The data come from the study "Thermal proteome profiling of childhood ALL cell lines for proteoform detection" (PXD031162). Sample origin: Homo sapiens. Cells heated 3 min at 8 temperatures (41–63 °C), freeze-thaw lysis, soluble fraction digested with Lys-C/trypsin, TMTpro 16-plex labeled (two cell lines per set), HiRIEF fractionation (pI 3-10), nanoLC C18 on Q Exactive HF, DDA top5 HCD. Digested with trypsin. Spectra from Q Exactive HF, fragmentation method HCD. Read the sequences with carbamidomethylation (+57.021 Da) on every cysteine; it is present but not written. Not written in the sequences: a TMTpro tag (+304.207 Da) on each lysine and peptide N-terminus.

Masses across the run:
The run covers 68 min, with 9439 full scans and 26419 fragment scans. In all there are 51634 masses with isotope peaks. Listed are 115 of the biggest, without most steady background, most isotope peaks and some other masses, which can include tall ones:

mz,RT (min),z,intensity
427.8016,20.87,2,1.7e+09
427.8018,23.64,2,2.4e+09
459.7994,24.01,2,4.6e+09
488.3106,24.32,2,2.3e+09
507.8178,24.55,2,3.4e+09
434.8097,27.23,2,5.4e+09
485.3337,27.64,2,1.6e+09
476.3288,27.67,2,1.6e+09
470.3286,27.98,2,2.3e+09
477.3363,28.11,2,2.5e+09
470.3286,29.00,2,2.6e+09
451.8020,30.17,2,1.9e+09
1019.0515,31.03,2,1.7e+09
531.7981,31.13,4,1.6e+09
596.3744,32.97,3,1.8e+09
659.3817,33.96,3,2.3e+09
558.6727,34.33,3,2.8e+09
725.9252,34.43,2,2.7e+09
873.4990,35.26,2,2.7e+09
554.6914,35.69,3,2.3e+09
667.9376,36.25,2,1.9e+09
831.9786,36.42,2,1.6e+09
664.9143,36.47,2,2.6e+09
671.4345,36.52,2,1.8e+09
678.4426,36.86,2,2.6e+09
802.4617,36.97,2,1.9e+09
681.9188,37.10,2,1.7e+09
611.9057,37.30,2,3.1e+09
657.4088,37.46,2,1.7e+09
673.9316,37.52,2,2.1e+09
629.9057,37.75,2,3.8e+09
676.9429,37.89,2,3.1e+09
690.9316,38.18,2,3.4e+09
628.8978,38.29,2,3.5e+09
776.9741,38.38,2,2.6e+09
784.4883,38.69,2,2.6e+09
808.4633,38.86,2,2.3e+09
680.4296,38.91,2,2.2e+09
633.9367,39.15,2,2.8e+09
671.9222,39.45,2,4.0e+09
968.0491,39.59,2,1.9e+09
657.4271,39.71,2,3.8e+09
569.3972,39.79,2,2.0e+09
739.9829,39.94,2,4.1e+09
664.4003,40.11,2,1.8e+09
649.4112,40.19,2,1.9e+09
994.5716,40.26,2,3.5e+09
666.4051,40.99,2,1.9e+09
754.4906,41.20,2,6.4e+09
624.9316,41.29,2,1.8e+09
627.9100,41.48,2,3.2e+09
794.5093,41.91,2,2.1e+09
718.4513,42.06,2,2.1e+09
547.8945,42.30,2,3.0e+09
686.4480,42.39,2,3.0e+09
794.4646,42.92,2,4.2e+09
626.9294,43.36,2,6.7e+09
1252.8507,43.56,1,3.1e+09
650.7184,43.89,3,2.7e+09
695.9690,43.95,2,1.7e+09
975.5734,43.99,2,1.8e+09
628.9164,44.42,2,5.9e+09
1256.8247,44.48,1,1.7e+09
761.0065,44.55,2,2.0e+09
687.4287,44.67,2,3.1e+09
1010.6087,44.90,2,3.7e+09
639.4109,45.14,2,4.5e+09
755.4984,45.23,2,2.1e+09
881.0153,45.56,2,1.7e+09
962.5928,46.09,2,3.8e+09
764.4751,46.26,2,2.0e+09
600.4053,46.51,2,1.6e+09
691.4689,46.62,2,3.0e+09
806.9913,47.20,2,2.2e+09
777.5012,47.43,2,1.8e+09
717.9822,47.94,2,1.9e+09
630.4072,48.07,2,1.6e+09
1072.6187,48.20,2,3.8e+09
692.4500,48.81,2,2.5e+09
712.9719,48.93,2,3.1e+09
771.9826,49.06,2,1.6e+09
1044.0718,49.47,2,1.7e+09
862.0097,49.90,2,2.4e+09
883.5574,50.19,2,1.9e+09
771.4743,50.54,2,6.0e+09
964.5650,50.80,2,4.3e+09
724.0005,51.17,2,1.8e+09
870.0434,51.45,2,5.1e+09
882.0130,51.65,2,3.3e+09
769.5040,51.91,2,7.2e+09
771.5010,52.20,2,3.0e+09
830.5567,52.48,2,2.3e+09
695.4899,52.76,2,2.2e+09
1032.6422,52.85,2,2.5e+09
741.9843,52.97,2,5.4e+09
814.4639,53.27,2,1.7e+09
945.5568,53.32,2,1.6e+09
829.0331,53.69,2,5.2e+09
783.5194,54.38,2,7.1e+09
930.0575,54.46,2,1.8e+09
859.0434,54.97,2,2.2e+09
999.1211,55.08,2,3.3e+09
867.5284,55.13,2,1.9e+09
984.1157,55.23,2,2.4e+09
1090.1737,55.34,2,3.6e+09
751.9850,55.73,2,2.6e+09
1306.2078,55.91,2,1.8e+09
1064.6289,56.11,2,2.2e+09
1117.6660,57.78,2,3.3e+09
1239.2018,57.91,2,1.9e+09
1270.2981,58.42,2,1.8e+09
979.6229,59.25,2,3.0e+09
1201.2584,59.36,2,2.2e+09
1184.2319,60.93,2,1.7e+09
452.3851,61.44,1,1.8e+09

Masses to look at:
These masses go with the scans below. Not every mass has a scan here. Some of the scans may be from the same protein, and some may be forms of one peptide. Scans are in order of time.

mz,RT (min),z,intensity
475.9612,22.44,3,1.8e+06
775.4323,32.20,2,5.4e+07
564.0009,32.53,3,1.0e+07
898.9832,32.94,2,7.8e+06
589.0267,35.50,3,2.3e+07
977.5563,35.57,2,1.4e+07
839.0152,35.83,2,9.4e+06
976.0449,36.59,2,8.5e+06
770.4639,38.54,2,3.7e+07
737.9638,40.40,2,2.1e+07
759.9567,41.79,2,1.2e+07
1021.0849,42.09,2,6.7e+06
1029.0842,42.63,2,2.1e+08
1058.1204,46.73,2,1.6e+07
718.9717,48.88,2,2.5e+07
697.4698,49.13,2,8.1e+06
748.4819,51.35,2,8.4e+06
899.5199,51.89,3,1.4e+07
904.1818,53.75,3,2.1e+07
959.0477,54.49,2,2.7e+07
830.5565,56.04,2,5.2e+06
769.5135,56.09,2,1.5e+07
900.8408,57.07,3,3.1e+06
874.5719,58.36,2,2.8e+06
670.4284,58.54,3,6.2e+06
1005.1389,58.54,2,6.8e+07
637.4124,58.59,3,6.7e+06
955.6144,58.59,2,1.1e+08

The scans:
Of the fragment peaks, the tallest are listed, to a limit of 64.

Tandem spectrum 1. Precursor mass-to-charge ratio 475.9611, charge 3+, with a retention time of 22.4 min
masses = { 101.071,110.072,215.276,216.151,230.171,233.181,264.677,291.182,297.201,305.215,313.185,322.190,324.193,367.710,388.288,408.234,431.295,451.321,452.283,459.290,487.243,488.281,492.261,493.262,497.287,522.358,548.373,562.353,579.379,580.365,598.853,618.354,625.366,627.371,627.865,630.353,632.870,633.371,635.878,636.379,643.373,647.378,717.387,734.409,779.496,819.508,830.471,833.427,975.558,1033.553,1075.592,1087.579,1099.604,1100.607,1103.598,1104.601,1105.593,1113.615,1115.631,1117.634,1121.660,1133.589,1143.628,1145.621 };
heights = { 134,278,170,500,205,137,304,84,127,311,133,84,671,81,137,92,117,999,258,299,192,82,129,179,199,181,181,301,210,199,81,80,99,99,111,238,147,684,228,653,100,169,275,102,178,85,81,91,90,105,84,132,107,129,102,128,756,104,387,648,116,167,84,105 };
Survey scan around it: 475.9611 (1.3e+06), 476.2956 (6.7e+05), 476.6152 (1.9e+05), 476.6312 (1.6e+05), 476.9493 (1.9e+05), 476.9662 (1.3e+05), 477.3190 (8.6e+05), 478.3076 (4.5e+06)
Peak labels:
451.321 → y1
579.379 → y2
779.496 → y4
647.378 → b3
324.193 → b3++
734.409 → b4
367.710 → b4++
975.558 → b6
488.281 → b6++
562.353 → y2-NH3
630.353 → b3-NH3
717.387 → b4-NH3
830.471 → b5-NH3
101.071 → Q immonium
305.215 → intact tag
Possible sequences:
  RADSLQK | 50%
Protein: Cytoplasmic aconitate hydratase (ACO1, P21399), if the peptide is right

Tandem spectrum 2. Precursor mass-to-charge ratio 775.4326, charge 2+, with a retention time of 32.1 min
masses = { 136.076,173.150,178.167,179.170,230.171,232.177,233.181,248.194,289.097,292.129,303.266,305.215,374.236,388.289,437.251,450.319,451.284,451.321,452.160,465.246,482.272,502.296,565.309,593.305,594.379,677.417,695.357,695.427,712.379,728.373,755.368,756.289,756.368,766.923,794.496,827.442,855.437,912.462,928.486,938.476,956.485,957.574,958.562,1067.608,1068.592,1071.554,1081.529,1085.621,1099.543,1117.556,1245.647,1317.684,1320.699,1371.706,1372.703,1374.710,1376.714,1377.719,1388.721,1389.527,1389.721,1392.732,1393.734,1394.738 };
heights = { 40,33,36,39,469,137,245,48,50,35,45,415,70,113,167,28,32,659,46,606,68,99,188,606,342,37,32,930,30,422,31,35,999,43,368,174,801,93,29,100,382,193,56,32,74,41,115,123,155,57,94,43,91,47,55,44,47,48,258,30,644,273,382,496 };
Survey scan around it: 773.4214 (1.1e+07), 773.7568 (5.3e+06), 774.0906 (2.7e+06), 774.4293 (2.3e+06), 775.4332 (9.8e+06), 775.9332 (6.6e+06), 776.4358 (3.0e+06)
Peak labels:
451.321 → y1
594.379 → y2
695.427 → y3
794.496 → y4
1085.621 → y6
465.246 → b1
593.305 → b2
756.368 → b3
855.437 → b4
956.485 → b5
1099.543 → b6
677.417 → y3-H2O
1067.608 → y6-H2O
1068.592 → y6-NH3
938.476 → b5-H2O
1081.529 → b6-H2O
437.251 → a1
565.309 → a2
728.373 → a3
827.442 → a4
928.486 → a5
1071.554 → a6
766.923 → prec-NH3++
292.129 → int. QY
136.076 → Y immonium
305.215 → intact tag
Possible sequences:
  CQYVTE[Methyl]K | 90%
Protein: Fructose-bisphosphate aldolase A (ALDOA, P04075) (or a close relative)

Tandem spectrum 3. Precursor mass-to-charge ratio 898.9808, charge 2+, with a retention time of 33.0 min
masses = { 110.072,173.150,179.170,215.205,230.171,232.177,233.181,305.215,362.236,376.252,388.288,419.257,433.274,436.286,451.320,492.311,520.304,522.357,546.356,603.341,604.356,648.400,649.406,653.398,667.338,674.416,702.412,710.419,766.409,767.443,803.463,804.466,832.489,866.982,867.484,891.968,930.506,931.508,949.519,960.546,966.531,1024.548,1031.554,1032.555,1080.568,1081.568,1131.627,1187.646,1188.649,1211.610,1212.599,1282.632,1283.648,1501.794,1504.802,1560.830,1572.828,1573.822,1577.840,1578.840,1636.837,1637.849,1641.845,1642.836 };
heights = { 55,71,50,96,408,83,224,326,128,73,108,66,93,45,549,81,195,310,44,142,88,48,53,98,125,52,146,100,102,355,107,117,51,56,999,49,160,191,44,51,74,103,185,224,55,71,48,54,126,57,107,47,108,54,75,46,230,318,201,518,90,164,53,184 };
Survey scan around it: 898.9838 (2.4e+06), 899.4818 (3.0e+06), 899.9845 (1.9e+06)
Peak labels:
451.320 → y1
522.357 → y2
653.398 → y3
710.419 → y4
767.443 → y5
930.506 → y6
1031.554 → y7
362.236 → b1
419.257 → b2
520.304 → b3
667.338 → b4
766.409 → b5
603.341 → b4-CH4SO
702.412 → b5-CH4SO
803.463 → b6-CH4SO
1080.568 → b9-CH4SO
1211.610 → b10-CH4SO
492.311 → a3
866.982 → prec-CH4SO++
305.215 → intact tag
1032.555 → y7 13C
1081.568 → b9-CH4SO 13C
Possible sequences:
  GGTM[Oxidation]VTYGGMAK | 99%
Protein: Enoyl-[acyl-carrier-protein] reductase, mitochondrial (MECR, Q9BV79)

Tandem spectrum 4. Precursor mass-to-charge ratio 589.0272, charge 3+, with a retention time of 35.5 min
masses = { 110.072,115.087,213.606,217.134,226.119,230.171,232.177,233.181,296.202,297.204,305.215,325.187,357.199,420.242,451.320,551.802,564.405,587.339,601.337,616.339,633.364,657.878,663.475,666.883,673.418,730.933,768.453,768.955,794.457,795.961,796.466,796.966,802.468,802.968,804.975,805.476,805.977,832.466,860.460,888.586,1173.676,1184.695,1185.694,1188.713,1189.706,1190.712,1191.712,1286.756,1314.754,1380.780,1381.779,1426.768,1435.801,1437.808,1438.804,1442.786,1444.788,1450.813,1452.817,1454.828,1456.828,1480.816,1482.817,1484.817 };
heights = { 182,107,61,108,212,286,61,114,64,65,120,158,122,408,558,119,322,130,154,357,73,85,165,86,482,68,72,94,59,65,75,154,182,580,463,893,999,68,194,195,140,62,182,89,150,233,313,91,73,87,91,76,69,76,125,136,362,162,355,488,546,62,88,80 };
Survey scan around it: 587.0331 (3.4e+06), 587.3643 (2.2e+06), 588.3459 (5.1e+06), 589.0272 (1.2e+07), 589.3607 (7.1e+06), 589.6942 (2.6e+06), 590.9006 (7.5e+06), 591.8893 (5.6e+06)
Peak labels:
451.320 → y1
564.405 → y2
663.475 → y3
888.586 → y5
673.418 → y9++
420.242 → b1
633.364 → b3
551.802 → b7++
601.337 → b8++
1314.754 → b9
657.878 → b9++
616.339 → b3-NH3
357.199 → b4-NH3++
860.460 → b5-NH3
1286.756 → a9
325.187 → int. PQV
305.215 → intact tag
Possible sequences:
  DGRPFPQVIK | 99%
Protein: Fructose-bisphosphate aldolase A (ALDOA, P04075)

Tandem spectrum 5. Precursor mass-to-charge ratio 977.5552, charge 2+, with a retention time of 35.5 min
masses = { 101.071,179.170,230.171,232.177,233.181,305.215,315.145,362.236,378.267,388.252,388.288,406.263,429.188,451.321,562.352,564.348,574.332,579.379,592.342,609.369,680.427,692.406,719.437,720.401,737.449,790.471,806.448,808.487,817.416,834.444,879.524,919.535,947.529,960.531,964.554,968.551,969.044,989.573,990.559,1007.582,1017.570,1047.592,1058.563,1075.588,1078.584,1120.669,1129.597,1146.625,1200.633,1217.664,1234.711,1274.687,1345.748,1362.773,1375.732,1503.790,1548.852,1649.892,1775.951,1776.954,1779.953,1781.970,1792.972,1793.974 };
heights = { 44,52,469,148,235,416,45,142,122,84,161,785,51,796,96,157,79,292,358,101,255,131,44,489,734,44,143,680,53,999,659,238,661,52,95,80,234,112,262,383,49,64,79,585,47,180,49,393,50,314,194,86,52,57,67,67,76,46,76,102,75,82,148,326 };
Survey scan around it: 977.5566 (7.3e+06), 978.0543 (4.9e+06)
Peak labels:
451.321 → y1
579.379 → y2
680.427 → y3
737.449 → y4
808.487 → y5
879.524 → y6
1007.582 → y7
1120.669 → y8
1234.711 → y9
1362.773 → y10
1548.852 → y11
406.263 → b1
592.342 → b2
720.401 → b3
834.444 → b4
947.529 → b5
1075.588 → b6
1146.625 → b7
1217.664 → b8
1274.687 → b9
1375.732 → b10
1503.790 → b11
562.352 → y2-NH3
719.437 → y4-H2O
790.471 → y5-H2O
989.573 → y7-H2O
990.559 → y7-NH3
1345.748 → y10-NH3
574.332 → b2-H2O
817.416 → b4-NH3
1058.563 → b6-NH3
1129.597 → b7-NH3
1200.633 → b8-NH3
378.267 → a1
564.348 → a2
692.406 → a3
806.448 → a4
919.535 → a5
1047.592 → a6
968.551 → prec-H2O++
969.044 → prec-NH3++
315.145 → int. WQ
429.188 → int. WQN
101.071 → Q immonium
305.215 → intact tag
Possible sequences:
  TWQNIQAAGTQK | 99%
Protein: Deoxyguanosine kinase, mitochondrial (DGUOK, Q16854)

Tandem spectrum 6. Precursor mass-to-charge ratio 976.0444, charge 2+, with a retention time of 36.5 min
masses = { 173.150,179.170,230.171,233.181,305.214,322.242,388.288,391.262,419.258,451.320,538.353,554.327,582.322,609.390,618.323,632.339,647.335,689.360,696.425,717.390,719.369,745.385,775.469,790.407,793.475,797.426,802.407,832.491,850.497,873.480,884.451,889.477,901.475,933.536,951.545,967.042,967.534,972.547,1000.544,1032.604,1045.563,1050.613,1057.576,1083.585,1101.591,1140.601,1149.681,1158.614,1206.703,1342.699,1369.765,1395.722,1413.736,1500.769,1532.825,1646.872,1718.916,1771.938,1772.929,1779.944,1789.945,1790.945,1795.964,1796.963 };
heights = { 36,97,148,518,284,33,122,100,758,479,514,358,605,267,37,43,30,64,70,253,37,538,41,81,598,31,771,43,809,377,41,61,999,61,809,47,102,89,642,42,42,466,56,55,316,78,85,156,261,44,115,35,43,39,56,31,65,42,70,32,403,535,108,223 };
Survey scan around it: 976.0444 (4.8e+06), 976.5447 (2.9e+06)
Peak labels:
451.320 → y1
538.353 → y2
609.390 → y3
696.425 → y4
793.475 → y5
850.497 → y6
951.545 → y7
1050.613 → y8
1149.681 → y9
1206.703 → y10
1369.765 → y11
1532.825 → y12
419.258 → b1
582.322 → b2
745.385 → b3
802.407 → b4
901.475 → b5
1000.544 → b6
1101.591 → b7
1158.614 → b8
1342.699 → b10
1413.736 → b11
1500.769 → b12
775.469 → y5-H2O
832.491 → y6-H2O
933.536 → y7-H2O
1032.604 → y8-H2O
884.451 → b5-NH3
1083.585 → b7-H2O
1140.601 → b8-H2O
1395.722 → b11-H2O
391.262 → a1
554.327 → a2
717.390 → a3
873.480 → a5
972.547 → a6
967.042 → prec-H2O++
967.534 → prec-NH3++
305.214 → intact tag
Possible sequences:
  NYYGVVTGPSASK | 99%
Protein: BRO1 domain-containing protein BROX (BROX, Q5VW32)

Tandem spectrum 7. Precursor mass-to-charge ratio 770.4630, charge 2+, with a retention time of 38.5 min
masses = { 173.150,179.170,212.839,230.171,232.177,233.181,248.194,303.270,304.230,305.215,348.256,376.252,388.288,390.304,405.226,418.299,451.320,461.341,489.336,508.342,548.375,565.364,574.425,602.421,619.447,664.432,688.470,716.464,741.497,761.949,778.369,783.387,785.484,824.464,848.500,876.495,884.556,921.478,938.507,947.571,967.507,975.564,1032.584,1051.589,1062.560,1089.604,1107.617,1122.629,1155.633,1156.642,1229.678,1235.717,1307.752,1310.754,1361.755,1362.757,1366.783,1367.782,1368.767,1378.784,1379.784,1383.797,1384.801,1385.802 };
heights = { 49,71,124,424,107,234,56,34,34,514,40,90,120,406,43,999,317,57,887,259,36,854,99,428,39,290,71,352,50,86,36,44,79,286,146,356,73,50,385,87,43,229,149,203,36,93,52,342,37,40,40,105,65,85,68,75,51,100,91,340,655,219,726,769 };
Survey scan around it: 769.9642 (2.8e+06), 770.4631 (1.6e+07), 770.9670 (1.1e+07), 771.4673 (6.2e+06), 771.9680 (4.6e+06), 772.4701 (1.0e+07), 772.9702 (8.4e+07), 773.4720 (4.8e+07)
Peak labels:
451.320 → y1
508.342 → y2
565.364 → y3
664.432 → y4
824.464 → y5
938.507 → y6
1051.589 → y7
1122.629 → y8
418.299 → b1
489.336 → b2
602.421 → b3
716.464 → b4
876.495 → b5
975.564 → b6
1032.584 → b7
1089.604 → b8
921.478 → y6-NH3
390.304 → a1
461.341 → a2
574.425 → a3
688.470 → a4
848.500 → a5
947.571 → a6
761.949 → prec-NH3++
305.215 → intact tag
Possible sequences:
  LALNCVGGK | 99%
Protein: Enoyl-[acyl-carrier-protein] reductase, mitochondrial (MECR, Q9BV79)

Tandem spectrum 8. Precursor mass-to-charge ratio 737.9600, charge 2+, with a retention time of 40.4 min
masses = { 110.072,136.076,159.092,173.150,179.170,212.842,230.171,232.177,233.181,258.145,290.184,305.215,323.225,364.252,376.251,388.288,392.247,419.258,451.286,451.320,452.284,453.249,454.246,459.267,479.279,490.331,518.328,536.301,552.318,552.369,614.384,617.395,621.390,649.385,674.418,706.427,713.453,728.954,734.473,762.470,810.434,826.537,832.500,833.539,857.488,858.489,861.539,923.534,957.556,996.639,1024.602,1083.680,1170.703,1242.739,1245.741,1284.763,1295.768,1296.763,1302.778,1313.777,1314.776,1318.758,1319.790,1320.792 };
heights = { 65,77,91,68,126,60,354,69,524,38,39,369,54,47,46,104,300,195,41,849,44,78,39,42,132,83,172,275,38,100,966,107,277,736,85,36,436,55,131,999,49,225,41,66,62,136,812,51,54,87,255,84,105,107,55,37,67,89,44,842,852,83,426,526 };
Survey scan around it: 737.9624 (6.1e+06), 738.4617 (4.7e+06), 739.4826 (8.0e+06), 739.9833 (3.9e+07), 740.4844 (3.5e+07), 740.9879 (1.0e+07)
Peak labels:
451.320 → y1
614.384 → y2
713.453 → y3
826.537 → y4
996.639 → y6
1083.680 → y7
392.247 → b1
479.279 → b2
536.301 → b3
649.385 → b4
762.470 → b5
861.539 → b6
1024.602 → b7
364.252 → a1
451.286 → a2
621.390 → a4
734.473 → a5
833.539 → a6
728.954 → prec-H2O++
258.145 → int. SGL
136.076 → Y immonium
305.215 → intact tag
Possible sequences:
  SSGLLVYK | 99%
Protein: Protein 4.1 (EPB41, P11171)

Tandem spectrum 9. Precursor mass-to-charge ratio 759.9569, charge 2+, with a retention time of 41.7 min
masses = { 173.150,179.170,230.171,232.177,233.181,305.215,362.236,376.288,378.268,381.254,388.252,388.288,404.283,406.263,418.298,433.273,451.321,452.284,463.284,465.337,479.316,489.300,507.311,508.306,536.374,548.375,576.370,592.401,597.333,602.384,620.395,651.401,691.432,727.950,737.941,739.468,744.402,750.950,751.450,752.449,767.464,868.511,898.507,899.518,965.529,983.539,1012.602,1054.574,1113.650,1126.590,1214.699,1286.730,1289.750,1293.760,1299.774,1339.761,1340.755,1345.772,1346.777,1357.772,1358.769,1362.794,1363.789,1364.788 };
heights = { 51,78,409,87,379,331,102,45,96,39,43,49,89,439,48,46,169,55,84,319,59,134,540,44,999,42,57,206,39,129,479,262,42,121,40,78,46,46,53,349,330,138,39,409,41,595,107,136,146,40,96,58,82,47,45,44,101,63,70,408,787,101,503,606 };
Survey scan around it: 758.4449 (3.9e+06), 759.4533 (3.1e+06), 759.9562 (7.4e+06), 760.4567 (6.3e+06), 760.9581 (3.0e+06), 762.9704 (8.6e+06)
Peak labels: no assignments
Possible sequences: no peptide assigned

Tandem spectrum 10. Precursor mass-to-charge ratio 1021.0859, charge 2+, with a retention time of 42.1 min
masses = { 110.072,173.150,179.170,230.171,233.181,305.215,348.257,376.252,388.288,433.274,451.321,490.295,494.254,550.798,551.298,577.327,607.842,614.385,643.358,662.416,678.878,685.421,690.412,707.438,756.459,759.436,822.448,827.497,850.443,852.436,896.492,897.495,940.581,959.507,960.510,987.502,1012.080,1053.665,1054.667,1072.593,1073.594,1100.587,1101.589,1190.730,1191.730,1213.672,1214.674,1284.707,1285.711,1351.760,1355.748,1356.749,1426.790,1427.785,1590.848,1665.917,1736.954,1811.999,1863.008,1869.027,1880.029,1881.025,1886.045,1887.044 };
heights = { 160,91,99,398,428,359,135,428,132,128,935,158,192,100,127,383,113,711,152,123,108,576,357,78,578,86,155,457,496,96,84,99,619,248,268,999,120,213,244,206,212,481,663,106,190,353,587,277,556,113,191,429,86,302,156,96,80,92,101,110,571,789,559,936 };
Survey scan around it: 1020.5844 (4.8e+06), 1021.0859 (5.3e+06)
Peak labels:
451.321 → y1
614.385 → y2
685.421 → y3
756.459 → y4
827.497 → y5
940.581 → y6
1053.665 → y7
1190.730 → y8
376.252 → b1
433.274 → b2
490.295 → b3
577.327 → b4
690.412 → b5
850.443 → b6
987.502 → b7
494.254 → b7++
1100.587 → b8
550.798 → b8++
1213.672 → b9
1284.707 → b10
1355.748 → b11
1426.790 → b12
348.257 → a1
662.416 → a5
822.448 → a6
959.507 → a7
1072.593 → a8
110.072 → H immonium
305.215 → intact tag
551.298 → b8++ 13C
960.510 → a7 13C
1054.667 → y7 13C
1073.594 → a8 13C
1101.589 → b8 13C
1191.730 → y8 13C
1214.674 → b9 13C
1285.711 → b10 13C
1356.749 → b11 13C
1427.785 → b12 13C
Possible sequences:
  AGGSLCHILAAAYK at M+1 | 99%
Protein: SWI/SNF complex subunit SMARCC2 (SMARCC2, Q8TAQ2)

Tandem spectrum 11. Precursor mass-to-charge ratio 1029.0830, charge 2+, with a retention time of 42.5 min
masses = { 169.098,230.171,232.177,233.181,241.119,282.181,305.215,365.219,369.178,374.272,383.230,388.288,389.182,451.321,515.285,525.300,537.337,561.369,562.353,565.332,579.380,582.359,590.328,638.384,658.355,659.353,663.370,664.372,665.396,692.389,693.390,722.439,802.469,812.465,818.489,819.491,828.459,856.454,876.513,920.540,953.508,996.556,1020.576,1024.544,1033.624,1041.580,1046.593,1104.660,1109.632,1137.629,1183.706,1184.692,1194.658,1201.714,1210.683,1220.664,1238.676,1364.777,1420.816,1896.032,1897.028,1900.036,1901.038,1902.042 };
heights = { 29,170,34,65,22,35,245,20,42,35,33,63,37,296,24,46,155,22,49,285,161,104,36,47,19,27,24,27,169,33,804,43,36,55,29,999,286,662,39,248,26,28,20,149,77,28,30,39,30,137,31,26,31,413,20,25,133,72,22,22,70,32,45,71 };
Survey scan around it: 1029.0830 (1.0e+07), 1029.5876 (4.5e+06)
Peak labels:
451.321 → y1
579.380 → y2
722.439 → y3
819.491 → y4
920.540 → y5
1033.624 → y6
1104.660 → y7
1201.714 → y8
1364.777 → y9
828.459 → y11++
565.332 → b2
693.390 → b3
856.454 → b4
953.508 → b5
1024.544 → b6
1137.629 → b7
1238.676 → b8
561.369 → y2-H2O
562.353 → y2-NH3
802.469 → y4-NH3
1183.706 → y8-H2O
1184.692 → y8-NH3
1220.664 → b8-H2O
374.272 → a1
537.337 → a2
665.396 → a3
996.556 → a6
1109.632 → a7
1210.683 → a8
1020.576 → prec-NH3++
169.098 → int. PA
241.119 → int. PE[Methyl]
282.181 → int. PAL
369.178 → int. PE[Methyl]Q
383.230 → int. PALT
389.182 → int. QYP
305.215 → intact tag
Possible sequences:
  PYQYPALTPE[Methyl]QK | 90%
Protein: Fructose-bisphosphate aldolase A (ALDOA, P04075)

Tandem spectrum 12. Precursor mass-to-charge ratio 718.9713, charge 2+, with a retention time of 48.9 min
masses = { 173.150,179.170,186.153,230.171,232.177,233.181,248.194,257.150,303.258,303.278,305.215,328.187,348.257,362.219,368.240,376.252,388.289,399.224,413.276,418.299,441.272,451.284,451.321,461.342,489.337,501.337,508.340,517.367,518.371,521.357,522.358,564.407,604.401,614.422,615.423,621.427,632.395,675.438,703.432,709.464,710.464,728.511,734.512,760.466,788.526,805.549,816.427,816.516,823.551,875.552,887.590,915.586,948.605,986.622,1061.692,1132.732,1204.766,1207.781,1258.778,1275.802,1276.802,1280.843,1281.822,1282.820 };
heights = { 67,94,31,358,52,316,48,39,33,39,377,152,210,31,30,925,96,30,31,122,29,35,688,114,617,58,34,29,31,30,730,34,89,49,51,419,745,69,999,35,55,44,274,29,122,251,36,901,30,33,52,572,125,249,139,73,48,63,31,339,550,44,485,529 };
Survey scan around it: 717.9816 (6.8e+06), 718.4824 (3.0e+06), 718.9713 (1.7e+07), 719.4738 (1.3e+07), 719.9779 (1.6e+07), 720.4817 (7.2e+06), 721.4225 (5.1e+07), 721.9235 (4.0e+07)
Peak labels:
451.321 → y1
522.358 → y2
621.427 → y3
734.512 → y4
805.549 → y5
948.605 → y6
1061.692 → y7
376.252 → b1
489.337 → b2
632.395 → b3
703.432 → b4
816.516 → b5
915.586 → b6
986.622 → b7
788.526 → y5-NH3
348.257 → a1
461.342 → a2
604.401 → a3
675.438 → a4
887.590 → a6
710.464 → prec-NH3++
257.150 → int. LE[Methyl]
328.187 → int. LE[Methyl]A
441.272 → int. LE[Methyl]AL
305.215 → intact tag
Possible sequences:
  ALE[Methyl]ALVAK | 90%
Protein: Aldo-keto reductase family 1 member A1 (AKR1A1, P14550)

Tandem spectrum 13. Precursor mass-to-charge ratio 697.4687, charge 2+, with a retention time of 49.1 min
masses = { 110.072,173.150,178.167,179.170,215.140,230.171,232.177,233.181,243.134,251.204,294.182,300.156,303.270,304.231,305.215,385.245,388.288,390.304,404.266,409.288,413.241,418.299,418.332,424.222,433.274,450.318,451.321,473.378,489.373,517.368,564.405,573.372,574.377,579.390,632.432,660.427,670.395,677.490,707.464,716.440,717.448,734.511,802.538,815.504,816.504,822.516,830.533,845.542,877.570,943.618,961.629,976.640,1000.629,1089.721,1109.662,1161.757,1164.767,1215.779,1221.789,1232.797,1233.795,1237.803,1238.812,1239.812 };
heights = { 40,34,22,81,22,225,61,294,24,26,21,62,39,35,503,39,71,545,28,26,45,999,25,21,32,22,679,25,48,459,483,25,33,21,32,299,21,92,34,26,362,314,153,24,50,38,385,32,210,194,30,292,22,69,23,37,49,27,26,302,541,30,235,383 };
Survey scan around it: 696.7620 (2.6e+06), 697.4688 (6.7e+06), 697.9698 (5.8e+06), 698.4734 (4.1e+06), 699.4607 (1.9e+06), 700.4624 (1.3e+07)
Peak labels:
451.321 → y1
564.405 → y2
677.490 → y3
734.511 → y4
877.570 → y5
976.640 → y6
418.299 → b1
517.368 → b2
660.427 → b3
717.448 → b4
830.533 → b5
943.618 → b6
390.304 → a1
489.373 → a2
632.432 → a3
802.538 → a5
215.140 → int. VE[Methyl]-CO
243.134 → int. VE[Methyl]
300.156 → int. VE[Methyl]G
413.241 → int. VE[Methyl]GI
305.215 → intact tag
Possible sequences:
  IVE[Methyl]GILK | 90%
Protein: Elongin-B (ELOB, Q15370)

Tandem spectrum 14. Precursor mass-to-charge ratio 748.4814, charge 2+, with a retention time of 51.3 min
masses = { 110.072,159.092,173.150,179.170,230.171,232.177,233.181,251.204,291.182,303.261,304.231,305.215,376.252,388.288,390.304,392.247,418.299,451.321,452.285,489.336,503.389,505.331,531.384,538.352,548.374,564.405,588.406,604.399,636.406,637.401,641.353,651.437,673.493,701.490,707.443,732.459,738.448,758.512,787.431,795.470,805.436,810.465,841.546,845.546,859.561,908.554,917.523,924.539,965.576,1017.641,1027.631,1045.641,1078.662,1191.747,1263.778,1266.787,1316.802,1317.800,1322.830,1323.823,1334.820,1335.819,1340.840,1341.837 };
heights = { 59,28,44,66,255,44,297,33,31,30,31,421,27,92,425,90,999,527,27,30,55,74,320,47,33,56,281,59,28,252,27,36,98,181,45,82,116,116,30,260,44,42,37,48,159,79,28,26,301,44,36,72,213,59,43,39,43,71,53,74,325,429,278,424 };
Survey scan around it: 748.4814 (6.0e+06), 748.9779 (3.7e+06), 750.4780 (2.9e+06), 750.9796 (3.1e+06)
Peak labels:
451.321 → y1
637.401 → y2
738.448 → y3
795.470 → y4
908.554 → y5
965.576 → y6
1078.662 → y7
418.299 → b1
531.384 → b2
588.406 → b3
701.490 → b4
758.512 → b5
859.561 → b6
1045.641 → b7
841.546 → b6-H2O
1027.631 → b7-H2O
390.304 → a1
503.389 → a2
673.493 → a4
1017.641 → a7
159.092 → W immonium
305.215 → intact tag
Possible sequences:
  LIGLGTWK | 50%
  ILGLGTWK | 50%
Protein: Aldo-keto reductase family 1 member A1 (AKR1A1, P14550) (or a close relative)

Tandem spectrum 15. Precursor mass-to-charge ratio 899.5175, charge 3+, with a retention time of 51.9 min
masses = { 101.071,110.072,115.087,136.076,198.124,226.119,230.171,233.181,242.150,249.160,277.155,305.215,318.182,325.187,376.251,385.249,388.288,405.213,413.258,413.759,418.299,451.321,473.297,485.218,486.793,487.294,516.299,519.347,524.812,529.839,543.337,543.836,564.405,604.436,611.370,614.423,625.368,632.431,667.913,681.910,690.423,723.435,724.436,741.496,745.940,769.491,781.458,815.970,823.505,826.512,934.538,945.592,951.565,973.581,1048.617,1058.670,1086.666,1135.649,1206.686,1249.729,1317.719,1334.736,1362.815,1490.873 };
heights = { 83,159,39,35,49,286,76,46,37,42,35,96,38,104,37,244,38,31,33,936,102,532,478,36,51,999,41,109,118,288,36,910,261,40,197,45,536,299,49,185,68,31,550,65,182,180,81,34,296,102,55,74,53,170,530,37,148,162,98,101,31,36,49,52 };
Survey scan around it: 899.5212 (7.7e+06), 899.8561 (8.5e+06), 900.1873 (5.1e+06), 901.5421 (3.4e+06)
Peak labels:
451.321 → y1
564.405 → y2
724.436 → y3
823.505 → y4
951.565 → y5
1048.617 → y6
524.812 → y6++
1135.649 → y7
1206.686 → y8
1334.736 → y9
418.299 → b1
519.347 → b2
632.431 → b3
769.491 → b4
385.249 → b4++
826.512 → b5
413.759 → b5++
973.581 → b6
487.294 → b6++
1086.666 → b7
543.836 → b7++
1249.729 → b8
625.368 → b8++
1362.815 → b9
681.910 → b9++
1490.873 → b10
745.940 → b10++
781.458 → b11++
934.538 → y5-NH3
516.299 → y6-NH3++
1317.719 → y9-NH3
614.423 → b3-H2O
815.970 → b12-H2O++
604.436 → a3
741.496 → a4
945.592 → a6
1058.670 → a7
198.124 → int. PQ-CO
226.119 → int. PQ
242.150 → int. LQ
249.160 → int. IY-CO
277.155 → int. IY
318.182 → int. GFI
325.187 → int. PQV
405.213 → int. YLQ
485.218 → int. PQVC
101.071 → Q immonium
110.072 → H immonium
136.076 → Y immonium
305.215 → intact tag
Possible sequences:
  ITLHGFIYLQASPQVCLK | 90%
Protein: Deoxyguanosine kinase, mitochondrial (DGUOK, Q16854)

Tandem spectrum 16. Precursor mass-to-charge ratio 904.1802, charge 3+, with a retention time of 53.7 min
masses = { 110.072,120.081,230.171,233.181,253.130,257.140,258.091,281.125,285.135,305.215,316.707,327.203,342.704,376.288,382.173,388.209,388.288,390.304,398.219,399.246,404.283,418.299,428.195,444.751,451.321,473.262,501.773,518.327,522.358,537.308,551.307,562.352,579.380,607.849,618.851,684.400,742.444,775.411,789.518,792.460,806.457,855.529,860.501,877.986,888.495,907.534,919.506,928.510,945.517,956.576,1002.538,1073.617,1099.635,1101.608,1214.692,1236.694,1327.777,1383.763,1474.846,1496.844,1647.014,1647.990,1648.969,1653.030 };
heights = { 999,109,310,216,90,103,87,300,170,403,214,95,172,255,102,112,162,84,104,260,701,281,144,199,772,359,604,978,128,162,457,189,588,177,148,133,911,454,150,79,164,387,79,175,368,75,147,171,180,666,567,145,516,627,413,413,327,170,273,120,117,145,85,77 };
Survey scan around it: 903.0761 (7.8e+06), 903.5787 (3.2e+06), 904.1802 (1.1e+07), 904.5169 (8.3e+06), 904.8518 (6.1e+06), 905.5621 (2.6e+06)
Peak labels:
451.321 → y1
579.380 → y2
742.444 → y3
855.529 → y4
956.576 → y5
1099.635 → y6
1236.694 → y7
618.851 → y7++
1383.763 → y8
1496.844 → y9
404.283 → b1
518.327 → b2
775.411 → b4
888.495 → b5
945.517 → b6
1002.538 → b7
1101.608 → b8
1214.692 → b9
1327.777 → b10
1474.846 → b11
806.457 → b12++
877.986 → b13++
928.510 → b14++
562.352 → y2-NH3
919.506 → b14-H2O++
376.288 → a1
860.501 → a5
1073.617 → a8
253.130 → int. HE[Methyl]-CO
257.140 → int. FH-CO
258.091 → int. PC
281.125 → int. HE[Methyl]
285.135 → int. FH
327.203 → int. IGGV
382.173 → int. HE[Methyl]T
398.219 → int. LFH
428.195 → int. FHE[Methyl]
110.072 → H immonium
120.081 → F immonium
305.215 → intact tag
Possible sequences:
  VNPCIGGVILFHE[Methyl]TLYQK | 90%
Protein: Fructose-bisphosphate aldolase A (ALDOA, P04075)

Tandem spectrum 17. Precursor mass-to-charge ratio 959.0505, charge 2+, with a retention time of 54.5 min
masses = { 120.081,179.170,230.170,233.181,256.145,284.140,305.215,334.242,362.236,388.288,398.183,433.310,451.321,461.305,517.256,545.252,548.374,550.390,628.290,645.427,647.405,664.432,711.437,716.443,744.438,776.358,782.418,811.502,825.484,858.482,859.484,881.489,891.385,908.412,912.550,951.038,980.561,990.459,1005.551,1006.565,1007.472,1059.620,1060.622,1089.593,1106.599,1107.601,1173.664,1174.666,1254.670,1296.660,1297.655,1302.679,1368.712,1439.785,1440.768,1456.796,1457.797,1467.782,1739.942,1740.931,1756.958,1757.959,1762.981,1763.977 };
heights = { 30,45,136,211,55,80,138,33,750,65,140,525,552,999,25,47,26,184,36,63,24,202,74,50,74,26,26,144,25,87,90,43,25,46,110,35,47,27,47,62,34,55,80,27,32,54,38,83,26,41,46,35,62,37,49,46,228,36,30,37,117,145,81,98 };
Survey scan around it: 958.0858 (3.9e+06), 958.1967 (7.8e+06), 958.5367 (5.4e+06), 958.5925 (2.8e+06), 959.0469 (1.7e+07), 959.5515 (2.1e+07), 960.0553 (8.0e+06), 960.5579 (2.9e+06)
Peak labels:
451.321 → y1
550.390 → y2
664.432 → y3
811.502 → y4
912.550 → y5
1059.620 → y6
1173.664 → y7
1456.796 → y9
362.236 → b1
461.305 → b2
744.438 → b4
858.482 → b5
1005.551 → b6
1106.599 → b7
647.405 → y3-NH3
334.242 → a1
433.310 → a2
716.443 → a4
256.145 → int. PW-CO
284.140 → int. PW
398.183 → int. PWN
545.252 → int. PWNF
120.081 → F immonium
305.215 → intact tag
859.484 → b5 13C
Possible sequences:
  GVPWNFTFNVK | 99%
Protein: Protein 4.1 (EPB41, P11171)

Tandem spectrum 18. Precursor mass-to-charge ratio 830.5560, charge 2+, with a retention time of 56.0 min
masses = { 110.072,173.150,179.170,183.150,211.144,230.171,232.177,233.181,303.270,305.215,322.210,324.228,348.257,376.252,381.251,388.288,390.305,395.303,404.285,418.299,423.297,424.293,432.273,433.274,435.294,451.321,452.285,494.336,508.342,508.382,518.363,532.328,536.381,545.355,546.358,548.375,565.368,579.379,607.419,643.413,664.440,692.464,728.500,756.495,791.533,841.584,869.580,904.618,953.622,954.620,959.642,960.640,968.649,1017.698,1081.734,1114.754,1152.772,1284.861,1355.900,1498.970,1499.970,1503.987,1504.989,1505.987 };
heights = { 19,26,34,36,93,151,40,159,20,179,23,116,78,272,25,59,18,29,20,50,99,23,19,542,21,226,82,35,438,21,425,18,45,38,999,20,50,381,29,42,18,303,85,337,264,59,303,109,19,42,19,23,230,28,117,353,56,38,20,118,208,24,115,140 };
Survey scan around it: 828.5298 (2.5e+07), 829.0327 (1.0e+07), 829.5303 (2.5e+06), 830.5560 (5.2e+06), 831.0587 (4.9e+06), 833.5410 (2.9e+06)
Peak labels:
451.321 → y1
508.342 → y2
579.379 → y3
692.464 → y4
791.533 → y5
904.618 → y6
1017.698 → y7
1114.754 → y8
1284.861 → y10
376.252 → b1
433.274 → b2
546.358 → b3
643.413 → b4
756.495 → b5
869.580 → b6
968.649 → b7
1081.734 → b8
1152.772 → b9
348.257 → a1
518.363 → a3
728.500 → a5
841.584 → a6
183.150 → int. LP-CO
211.144 → int. LP
324.228 → int. LPL
381.251 → int. GLPL
423.297 → int. PLIV
536.381 → int. PLIVL
607.419 → int. PLIVLA
305.215 → intact tag
Possible sequences:
  AGLPLIVLAGK | 99%
Protein: Cytoplasmic aconitate hydratase (ACO1, P21399)

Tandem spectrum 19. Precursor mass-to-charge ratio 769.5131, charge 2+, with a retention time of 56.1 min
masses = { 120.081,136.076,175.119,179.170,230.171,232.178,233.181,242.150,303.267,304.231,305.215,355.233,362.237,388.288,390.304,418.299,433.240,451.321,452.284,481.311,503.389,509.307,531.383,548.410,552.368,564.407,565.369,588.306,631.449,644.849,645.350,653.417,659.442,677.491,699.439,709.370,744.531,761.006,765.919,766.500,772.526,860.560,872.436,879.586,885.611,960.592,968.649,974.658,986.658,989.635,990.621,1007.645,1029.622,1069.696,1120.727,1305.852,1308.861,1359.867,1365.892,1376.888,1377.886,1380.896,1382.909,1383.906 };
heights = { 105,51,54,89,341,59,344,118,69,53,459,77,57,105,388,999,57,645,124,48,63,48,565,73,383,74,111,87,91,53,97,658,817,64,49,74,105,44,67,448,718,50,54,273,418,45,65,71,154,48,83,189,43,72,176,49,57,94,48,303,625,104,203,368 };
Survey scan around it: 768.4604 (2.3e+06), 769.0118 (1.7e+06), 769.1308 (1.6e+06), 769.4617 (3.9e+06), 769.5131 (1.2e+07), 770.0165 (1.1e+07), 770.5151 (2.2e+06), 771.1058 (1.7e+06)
Peak labels:
451.321 → y1
552.368 → y2
653.417 → y3
766.500 → y4
879.586 → y5
1007.645 → y6
1120.727 → y7
418.299 → b1
531.383 → b2
659.442 → b3
772.526 → b4
885.611 → b5
986.658 → b6
989.635 → y6-H2O
990.621 → y6-NH3
968.649 → b6-H2O
1069.696 → b7-H2O
390.304 → a1
503.389 → a2
631.449 → a3
744.531 → a4
761.006 → prec-NH3++
242.150 → int. LQ
355.233 → int. LQL
305.215 → intact tag
Possible sequences:
  LLQLLTTK | 99%
Protein: Nuclear receptor coactivator 2 (NCOA2, Q15596)

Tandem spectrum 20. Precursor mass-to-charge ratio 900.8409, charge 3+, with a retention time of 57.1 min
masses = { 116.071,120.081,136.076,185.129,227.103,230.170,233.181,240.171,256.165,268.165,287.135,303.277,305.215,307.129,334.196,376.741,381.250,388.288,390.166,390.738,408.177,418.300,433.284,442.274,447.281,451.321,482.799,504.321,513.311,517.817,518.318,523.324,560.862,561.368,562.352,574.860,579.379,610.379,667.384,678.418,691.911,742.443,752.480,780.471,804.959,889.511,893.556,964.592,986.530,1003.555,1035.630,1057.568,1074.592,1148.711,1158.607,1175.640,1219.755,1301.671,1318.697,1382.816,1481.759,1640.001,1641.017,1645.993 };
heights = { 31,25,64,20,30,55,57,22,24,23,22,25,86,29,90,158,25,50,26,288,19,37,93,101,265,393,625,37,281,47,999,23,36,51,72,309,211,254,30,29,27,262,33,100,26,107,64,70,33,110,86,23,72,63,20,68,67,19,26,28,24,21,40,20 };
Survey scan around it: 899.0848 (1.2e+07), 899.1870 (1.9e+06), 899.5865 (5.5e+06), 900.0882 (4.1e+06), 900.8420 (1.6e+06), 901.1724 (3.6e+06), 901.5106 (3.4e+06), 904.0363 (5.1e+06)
Peak labels:
451.321 → y1
579.379 → y2
742.443 → y3
889.511 → y4
1003.555 → y5
1074.592 → y6
1175.640 → y7
1318.697 → y8
1481.759 → y9
442.274 → b1
513.311 → b2
667.384 → b4
334.196 → b4++
780.471 → b5
390.738 → b5++
893.556 → b6
447.281 → b6++
964.592 → b7
482.799 → b7++
1035.630 → b8
518.318 → b8++
1148.711 → b9
574.860 → b9++
1219.755 → b10
610.379 → b10++
1382.816 → b11
691.911 → b11++
561.368 → y2-H2O
562.352 → y2-NH3
986.530 → y5-NH3
1057.568 → y6-NH3
1158.607 → y7-NH3
1301.671 → y8-NH3
804.959 → b13-H2O++
752.480 → a5
185.129 → int. IA
256.165 → int. IAA
268.165 → int. PGL
287.135 → int. TAN
307.129 → int. YE[Methyl]
381.250 → int. PGLI
390.166 → int. YE[Methyl]T-H2O
408.177 → int. YE[Methyl]T
523.324 → int. PGLIAA
120.081 → F immonium
136.076 → Y immonium
305.215 → intact tag
Possible sequences:
  HAPGLIAALAYE[Methyl]TANFYQK | 90%
Protein: BRO1 domain-containing protein BROX (BROX, Q5VW32)

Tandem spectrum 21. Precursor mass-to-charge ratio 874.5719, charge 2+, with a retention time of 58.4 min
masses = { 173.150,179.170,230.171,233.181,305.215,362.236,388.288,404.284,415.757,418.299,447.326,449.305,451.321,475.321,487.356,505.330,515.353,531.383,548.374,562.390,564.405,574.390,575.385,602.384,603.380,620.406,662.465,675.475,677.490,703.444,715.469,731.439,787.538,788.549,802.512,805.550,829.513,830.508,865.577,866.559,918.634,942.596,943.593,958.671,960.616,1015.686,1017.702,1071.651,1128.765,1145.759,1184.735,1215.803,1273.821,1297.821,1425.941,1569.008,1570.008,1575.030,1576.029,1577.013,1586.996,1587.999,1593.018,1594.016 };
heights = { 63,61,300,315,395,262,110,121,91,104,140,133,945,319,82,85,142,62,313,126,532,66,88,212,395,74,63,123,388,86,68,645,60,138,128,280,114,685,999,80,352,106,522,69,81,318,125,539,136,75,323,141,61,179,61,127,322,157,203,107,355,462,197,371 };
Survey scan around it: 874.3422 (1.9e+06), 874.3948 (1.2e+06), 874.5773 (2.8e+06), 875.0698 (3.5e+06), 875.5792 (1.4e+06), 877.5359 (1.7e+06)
Peak labels:
451.321 → y1
564.405 → y2
677.490 → y3
805.550 → y4
918.634 → y5
1017.702 → y6
1145.759 → y7
1273.821 → y8
362.236 → b1
475.321 → b2
603.380 → b3
731.439 → b4
830.508 → b5
943.593 → b6
1071.651 → b7
1184.735 → b8
1297.821 → b9
787.538 → y4-H2O
447.326 → a2
575.385 → a3
703.444 → a4
802.512 → a5
305.215 → intact tag
Possible sequences:
  GLQQVLQLLK | 99%
Protein: Transportin-2 (TNPO2, O14787)

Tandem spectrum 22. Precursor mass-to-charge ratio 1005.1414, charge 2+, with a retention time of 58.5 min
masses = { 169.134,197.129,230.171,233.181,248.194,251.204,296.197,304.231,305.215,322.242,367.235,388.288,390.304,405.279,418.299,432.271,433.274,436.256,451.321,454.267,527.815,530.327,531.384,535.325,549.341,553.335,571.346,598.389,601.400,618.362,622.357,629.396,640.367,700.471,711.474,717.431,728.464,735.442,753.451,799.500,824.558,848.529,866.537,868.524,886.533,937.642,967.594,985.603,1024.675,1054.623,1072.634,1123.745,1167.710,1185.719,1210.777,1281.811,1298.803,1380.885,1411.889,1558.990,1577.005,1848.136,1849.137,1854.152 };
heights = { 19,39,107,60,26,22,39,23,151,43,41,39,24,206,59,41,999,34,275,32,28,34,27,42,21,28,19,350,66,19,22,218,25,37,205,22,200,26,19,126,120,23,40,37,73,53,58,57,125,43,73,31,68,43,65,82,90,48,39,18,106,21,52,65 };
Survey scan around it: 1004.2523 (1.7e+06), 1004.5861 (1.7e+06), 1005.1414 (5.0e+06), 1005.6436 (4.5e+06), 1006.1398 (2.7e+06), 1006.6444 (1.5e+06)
Peak labels:
451.321 → y1
598.389 → y2
711.474 → y3
824.558 → y4
937.642 → y5
1024.675 → y6
1123.745 → y7
1210.777 → y8
1281.811 → y9
1380.885 → y10
1577.005 → y12
433.274 → b1
530.327 → b2
629.396 → b3
728.464 → b4
799.500 → b5
886.533 → b6
985.603 → b7
1072.634 → b8
1185.719 → b9
1298.803 → b10
1411.889 → b11
1558.990 → y12-H2O
868.524 → b6-H2O
967.594 → b7-H2O
1054.623 → b8-H2O
1167.710 → b9-H2O
405.279 → a1
601.400 → a3
700.471 → a4
169.134 → int. PV-CO
197.129 → int. PV
296.197 → int. PVV
367.235 → int. PVVA
454.267 → int. PVVAS
553.335 → int. PVVASV
305.215 → intact tag
Possible sequences:
  QPVVASVSLLIFK | 99%
Protein: Enoyl-[acyl-carrier-protein] reductase, mitochondrial (MECR, Q9BV79)

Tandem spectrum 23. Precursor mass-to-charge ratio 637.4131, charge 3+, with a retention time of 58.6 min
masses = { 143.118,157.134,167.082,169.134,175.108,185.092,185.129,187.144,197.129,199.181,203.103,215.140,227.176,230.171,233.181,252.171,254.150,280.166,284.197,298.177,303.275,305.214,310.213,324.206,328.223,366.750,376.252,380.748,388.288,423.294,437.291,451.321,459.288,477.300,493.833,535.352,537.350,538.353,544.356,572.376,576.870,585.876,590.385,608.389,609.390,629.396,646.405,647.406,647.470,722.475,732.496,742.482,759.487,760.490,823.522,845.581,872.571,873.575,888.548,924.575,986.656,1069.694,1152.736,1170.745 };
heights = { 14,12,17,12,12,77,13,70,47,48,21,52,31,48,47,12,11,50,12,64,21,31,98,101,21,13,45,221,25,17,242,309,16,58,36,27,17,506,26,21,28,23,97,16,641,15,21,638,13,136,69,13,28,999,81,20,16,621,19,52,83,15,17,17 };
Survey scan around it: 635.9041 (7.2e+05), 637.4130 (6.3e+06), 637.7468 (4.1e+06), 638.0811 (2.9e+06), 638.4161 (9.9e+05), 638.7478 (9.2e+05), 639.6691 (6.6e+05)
Peak labels:
451.321 → y1
538.353 → y2
609.390 → y3
722.475 → y4
823.522 → y5
924.575 → y6
376.252 → b1
477.300 → b2
590.385 → b3
647.406 → b4
760.490 → b5
873.575 → b6
986.656 → b7
459.288 → b2-H2O
572.376 → b3-H2O
629.396 → b4-H2O
742.482 → b5-H2O
1069.694 → b8-H2O
1170.745 → b9-H2O
732.496 → a5
845.581 → a6
157.134 → int. IA-CO
175.108 → int. TT-CO
185.092 → int. TT-H2O
185.129 → int. IA
187.144 → int. TI-CO
197.129 → int. TI-H2O
199.181 → int. IL-CO
203.103 → int. TT
215.140 → int. TI
227.176 → int. IL
284.197 → int. IGI
310.213 → int. LIT-H2O
328.223 → int. LIT
305.214 → intact tag
Possible sequences:
  ATIGILITTIASK | 99%
Protein: Transportin-2 (TNPO2, O14787)

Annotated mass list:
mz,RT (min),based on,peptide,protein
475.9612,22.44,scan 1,RADSLQK (only a guess),"ACO1, if the peptide is right"
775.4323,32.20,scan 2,CQYVTE[Methyl]K,ALDOA (or a close relative)
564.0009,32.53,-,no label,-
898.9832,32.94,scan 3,GGTM[Oxidation]VTYGGMAK,MECR
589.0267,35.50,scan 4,DGRPFPQVIK,ALDOA
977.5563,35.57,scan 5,TWQNIQAAGTQK,DGUOK
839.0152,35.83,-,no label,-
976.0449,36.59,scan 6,NYYGVVTGPSASK,BROX
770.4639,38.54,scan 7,LALNCVGGK,MECR
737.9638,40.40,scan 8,SSGLLVYK,EPB41
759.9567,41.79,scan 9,no label,-
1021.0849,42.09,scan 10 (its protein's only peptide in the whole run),AGGSLCHILAAAYK at M+1,SMARCC2 (rests on one peptide)
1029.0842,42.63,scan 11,PYQYPALTPE[Methyl]QK,ALDOA
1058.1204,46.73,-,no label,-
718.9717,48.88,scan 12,ALE[Methyl]ALVAK,AKR1A1
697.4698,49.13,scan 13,IVE[Methyl]GILK,ELOB
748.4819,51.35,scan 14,LIGLGTWK (I or L uncertain),AKR1A1 (or a close relative)
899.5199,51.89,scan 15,ITLHGFIYLQASPQVCLK,DGUOK
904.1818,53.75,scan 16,VNPCIGGVILFHE[Methyl]TLYQK,ALDOA
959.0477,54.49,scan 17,GVPWNFTFNVK,EPB41
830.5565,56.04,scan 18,AGLPLIVLAGK,ACO1
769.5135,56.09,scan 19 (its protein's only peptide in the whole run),LLQLLTTK,NCOA2 (rests on one peptide)
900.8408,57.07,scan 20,HAPGLIAALAYE[Methyl]TANFYQK,BROX
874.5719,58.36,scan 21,GLQQVLQLLK,TNPO2
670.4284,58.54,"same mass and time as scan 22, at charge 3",QPVVASVSLLIFK,MECR
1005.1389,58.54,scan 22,QPVVASVSLLIFK,MECR
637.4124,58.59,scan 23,ATIGILITTIASK,TNPO2
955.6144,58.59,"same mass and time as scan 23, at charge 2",ATIGILITTIASK,TNPO2

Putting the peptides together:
- Scans 2, 4, 11 and 16: 4 peptides of Fructose-bisphosphate aldolase A (ALDOA, P04075). These scans cover residues 2-13, 70-87, 90-99 and 202-208 of its 364 residues. 1 of the peptides could also come from a close relative.
- Scans 3, 7 and 22: 3 peptides of Enoyl-[acyl-carrier-protein] reductase, mitochondrial (MECR, Q9BV79). These scans cover residues 259-267 and 279-303 of its 373 residues.
- Scans 5 and 15: 2 peptides of Deoxyguanosine kinase, mitochondrial (DGUOK, Q16854). These scans cover residues 74-85 and 184-201 of its 277 residues.
- Scans 6 and 20: 2 peptides of BRO1 domain-containing protein BROX (BROX, Q5VW32). These scans cover residues 19-31 and 204-222 of its 411 residues.
- Scans 8 and 17: 2 peptides of Protein 4.1 (EPB41, P11171). These scans cover residues 277-287 and 417-424 of its 864 residues.
- Scans 12 and 14: 2 peptides of Aldo-keto reductase family 1 member A1 (AKR1A1, P14550). These scans cover residues 16-23 and 146-153 of its 325 residues. 1 of the peptides could also come from a close relative.
- Scans 21 and 23: 2 peptides of Transportin-2 (TNPO2, O14787). These scans cover residues 9-18 and 106-118 of its 897 residues.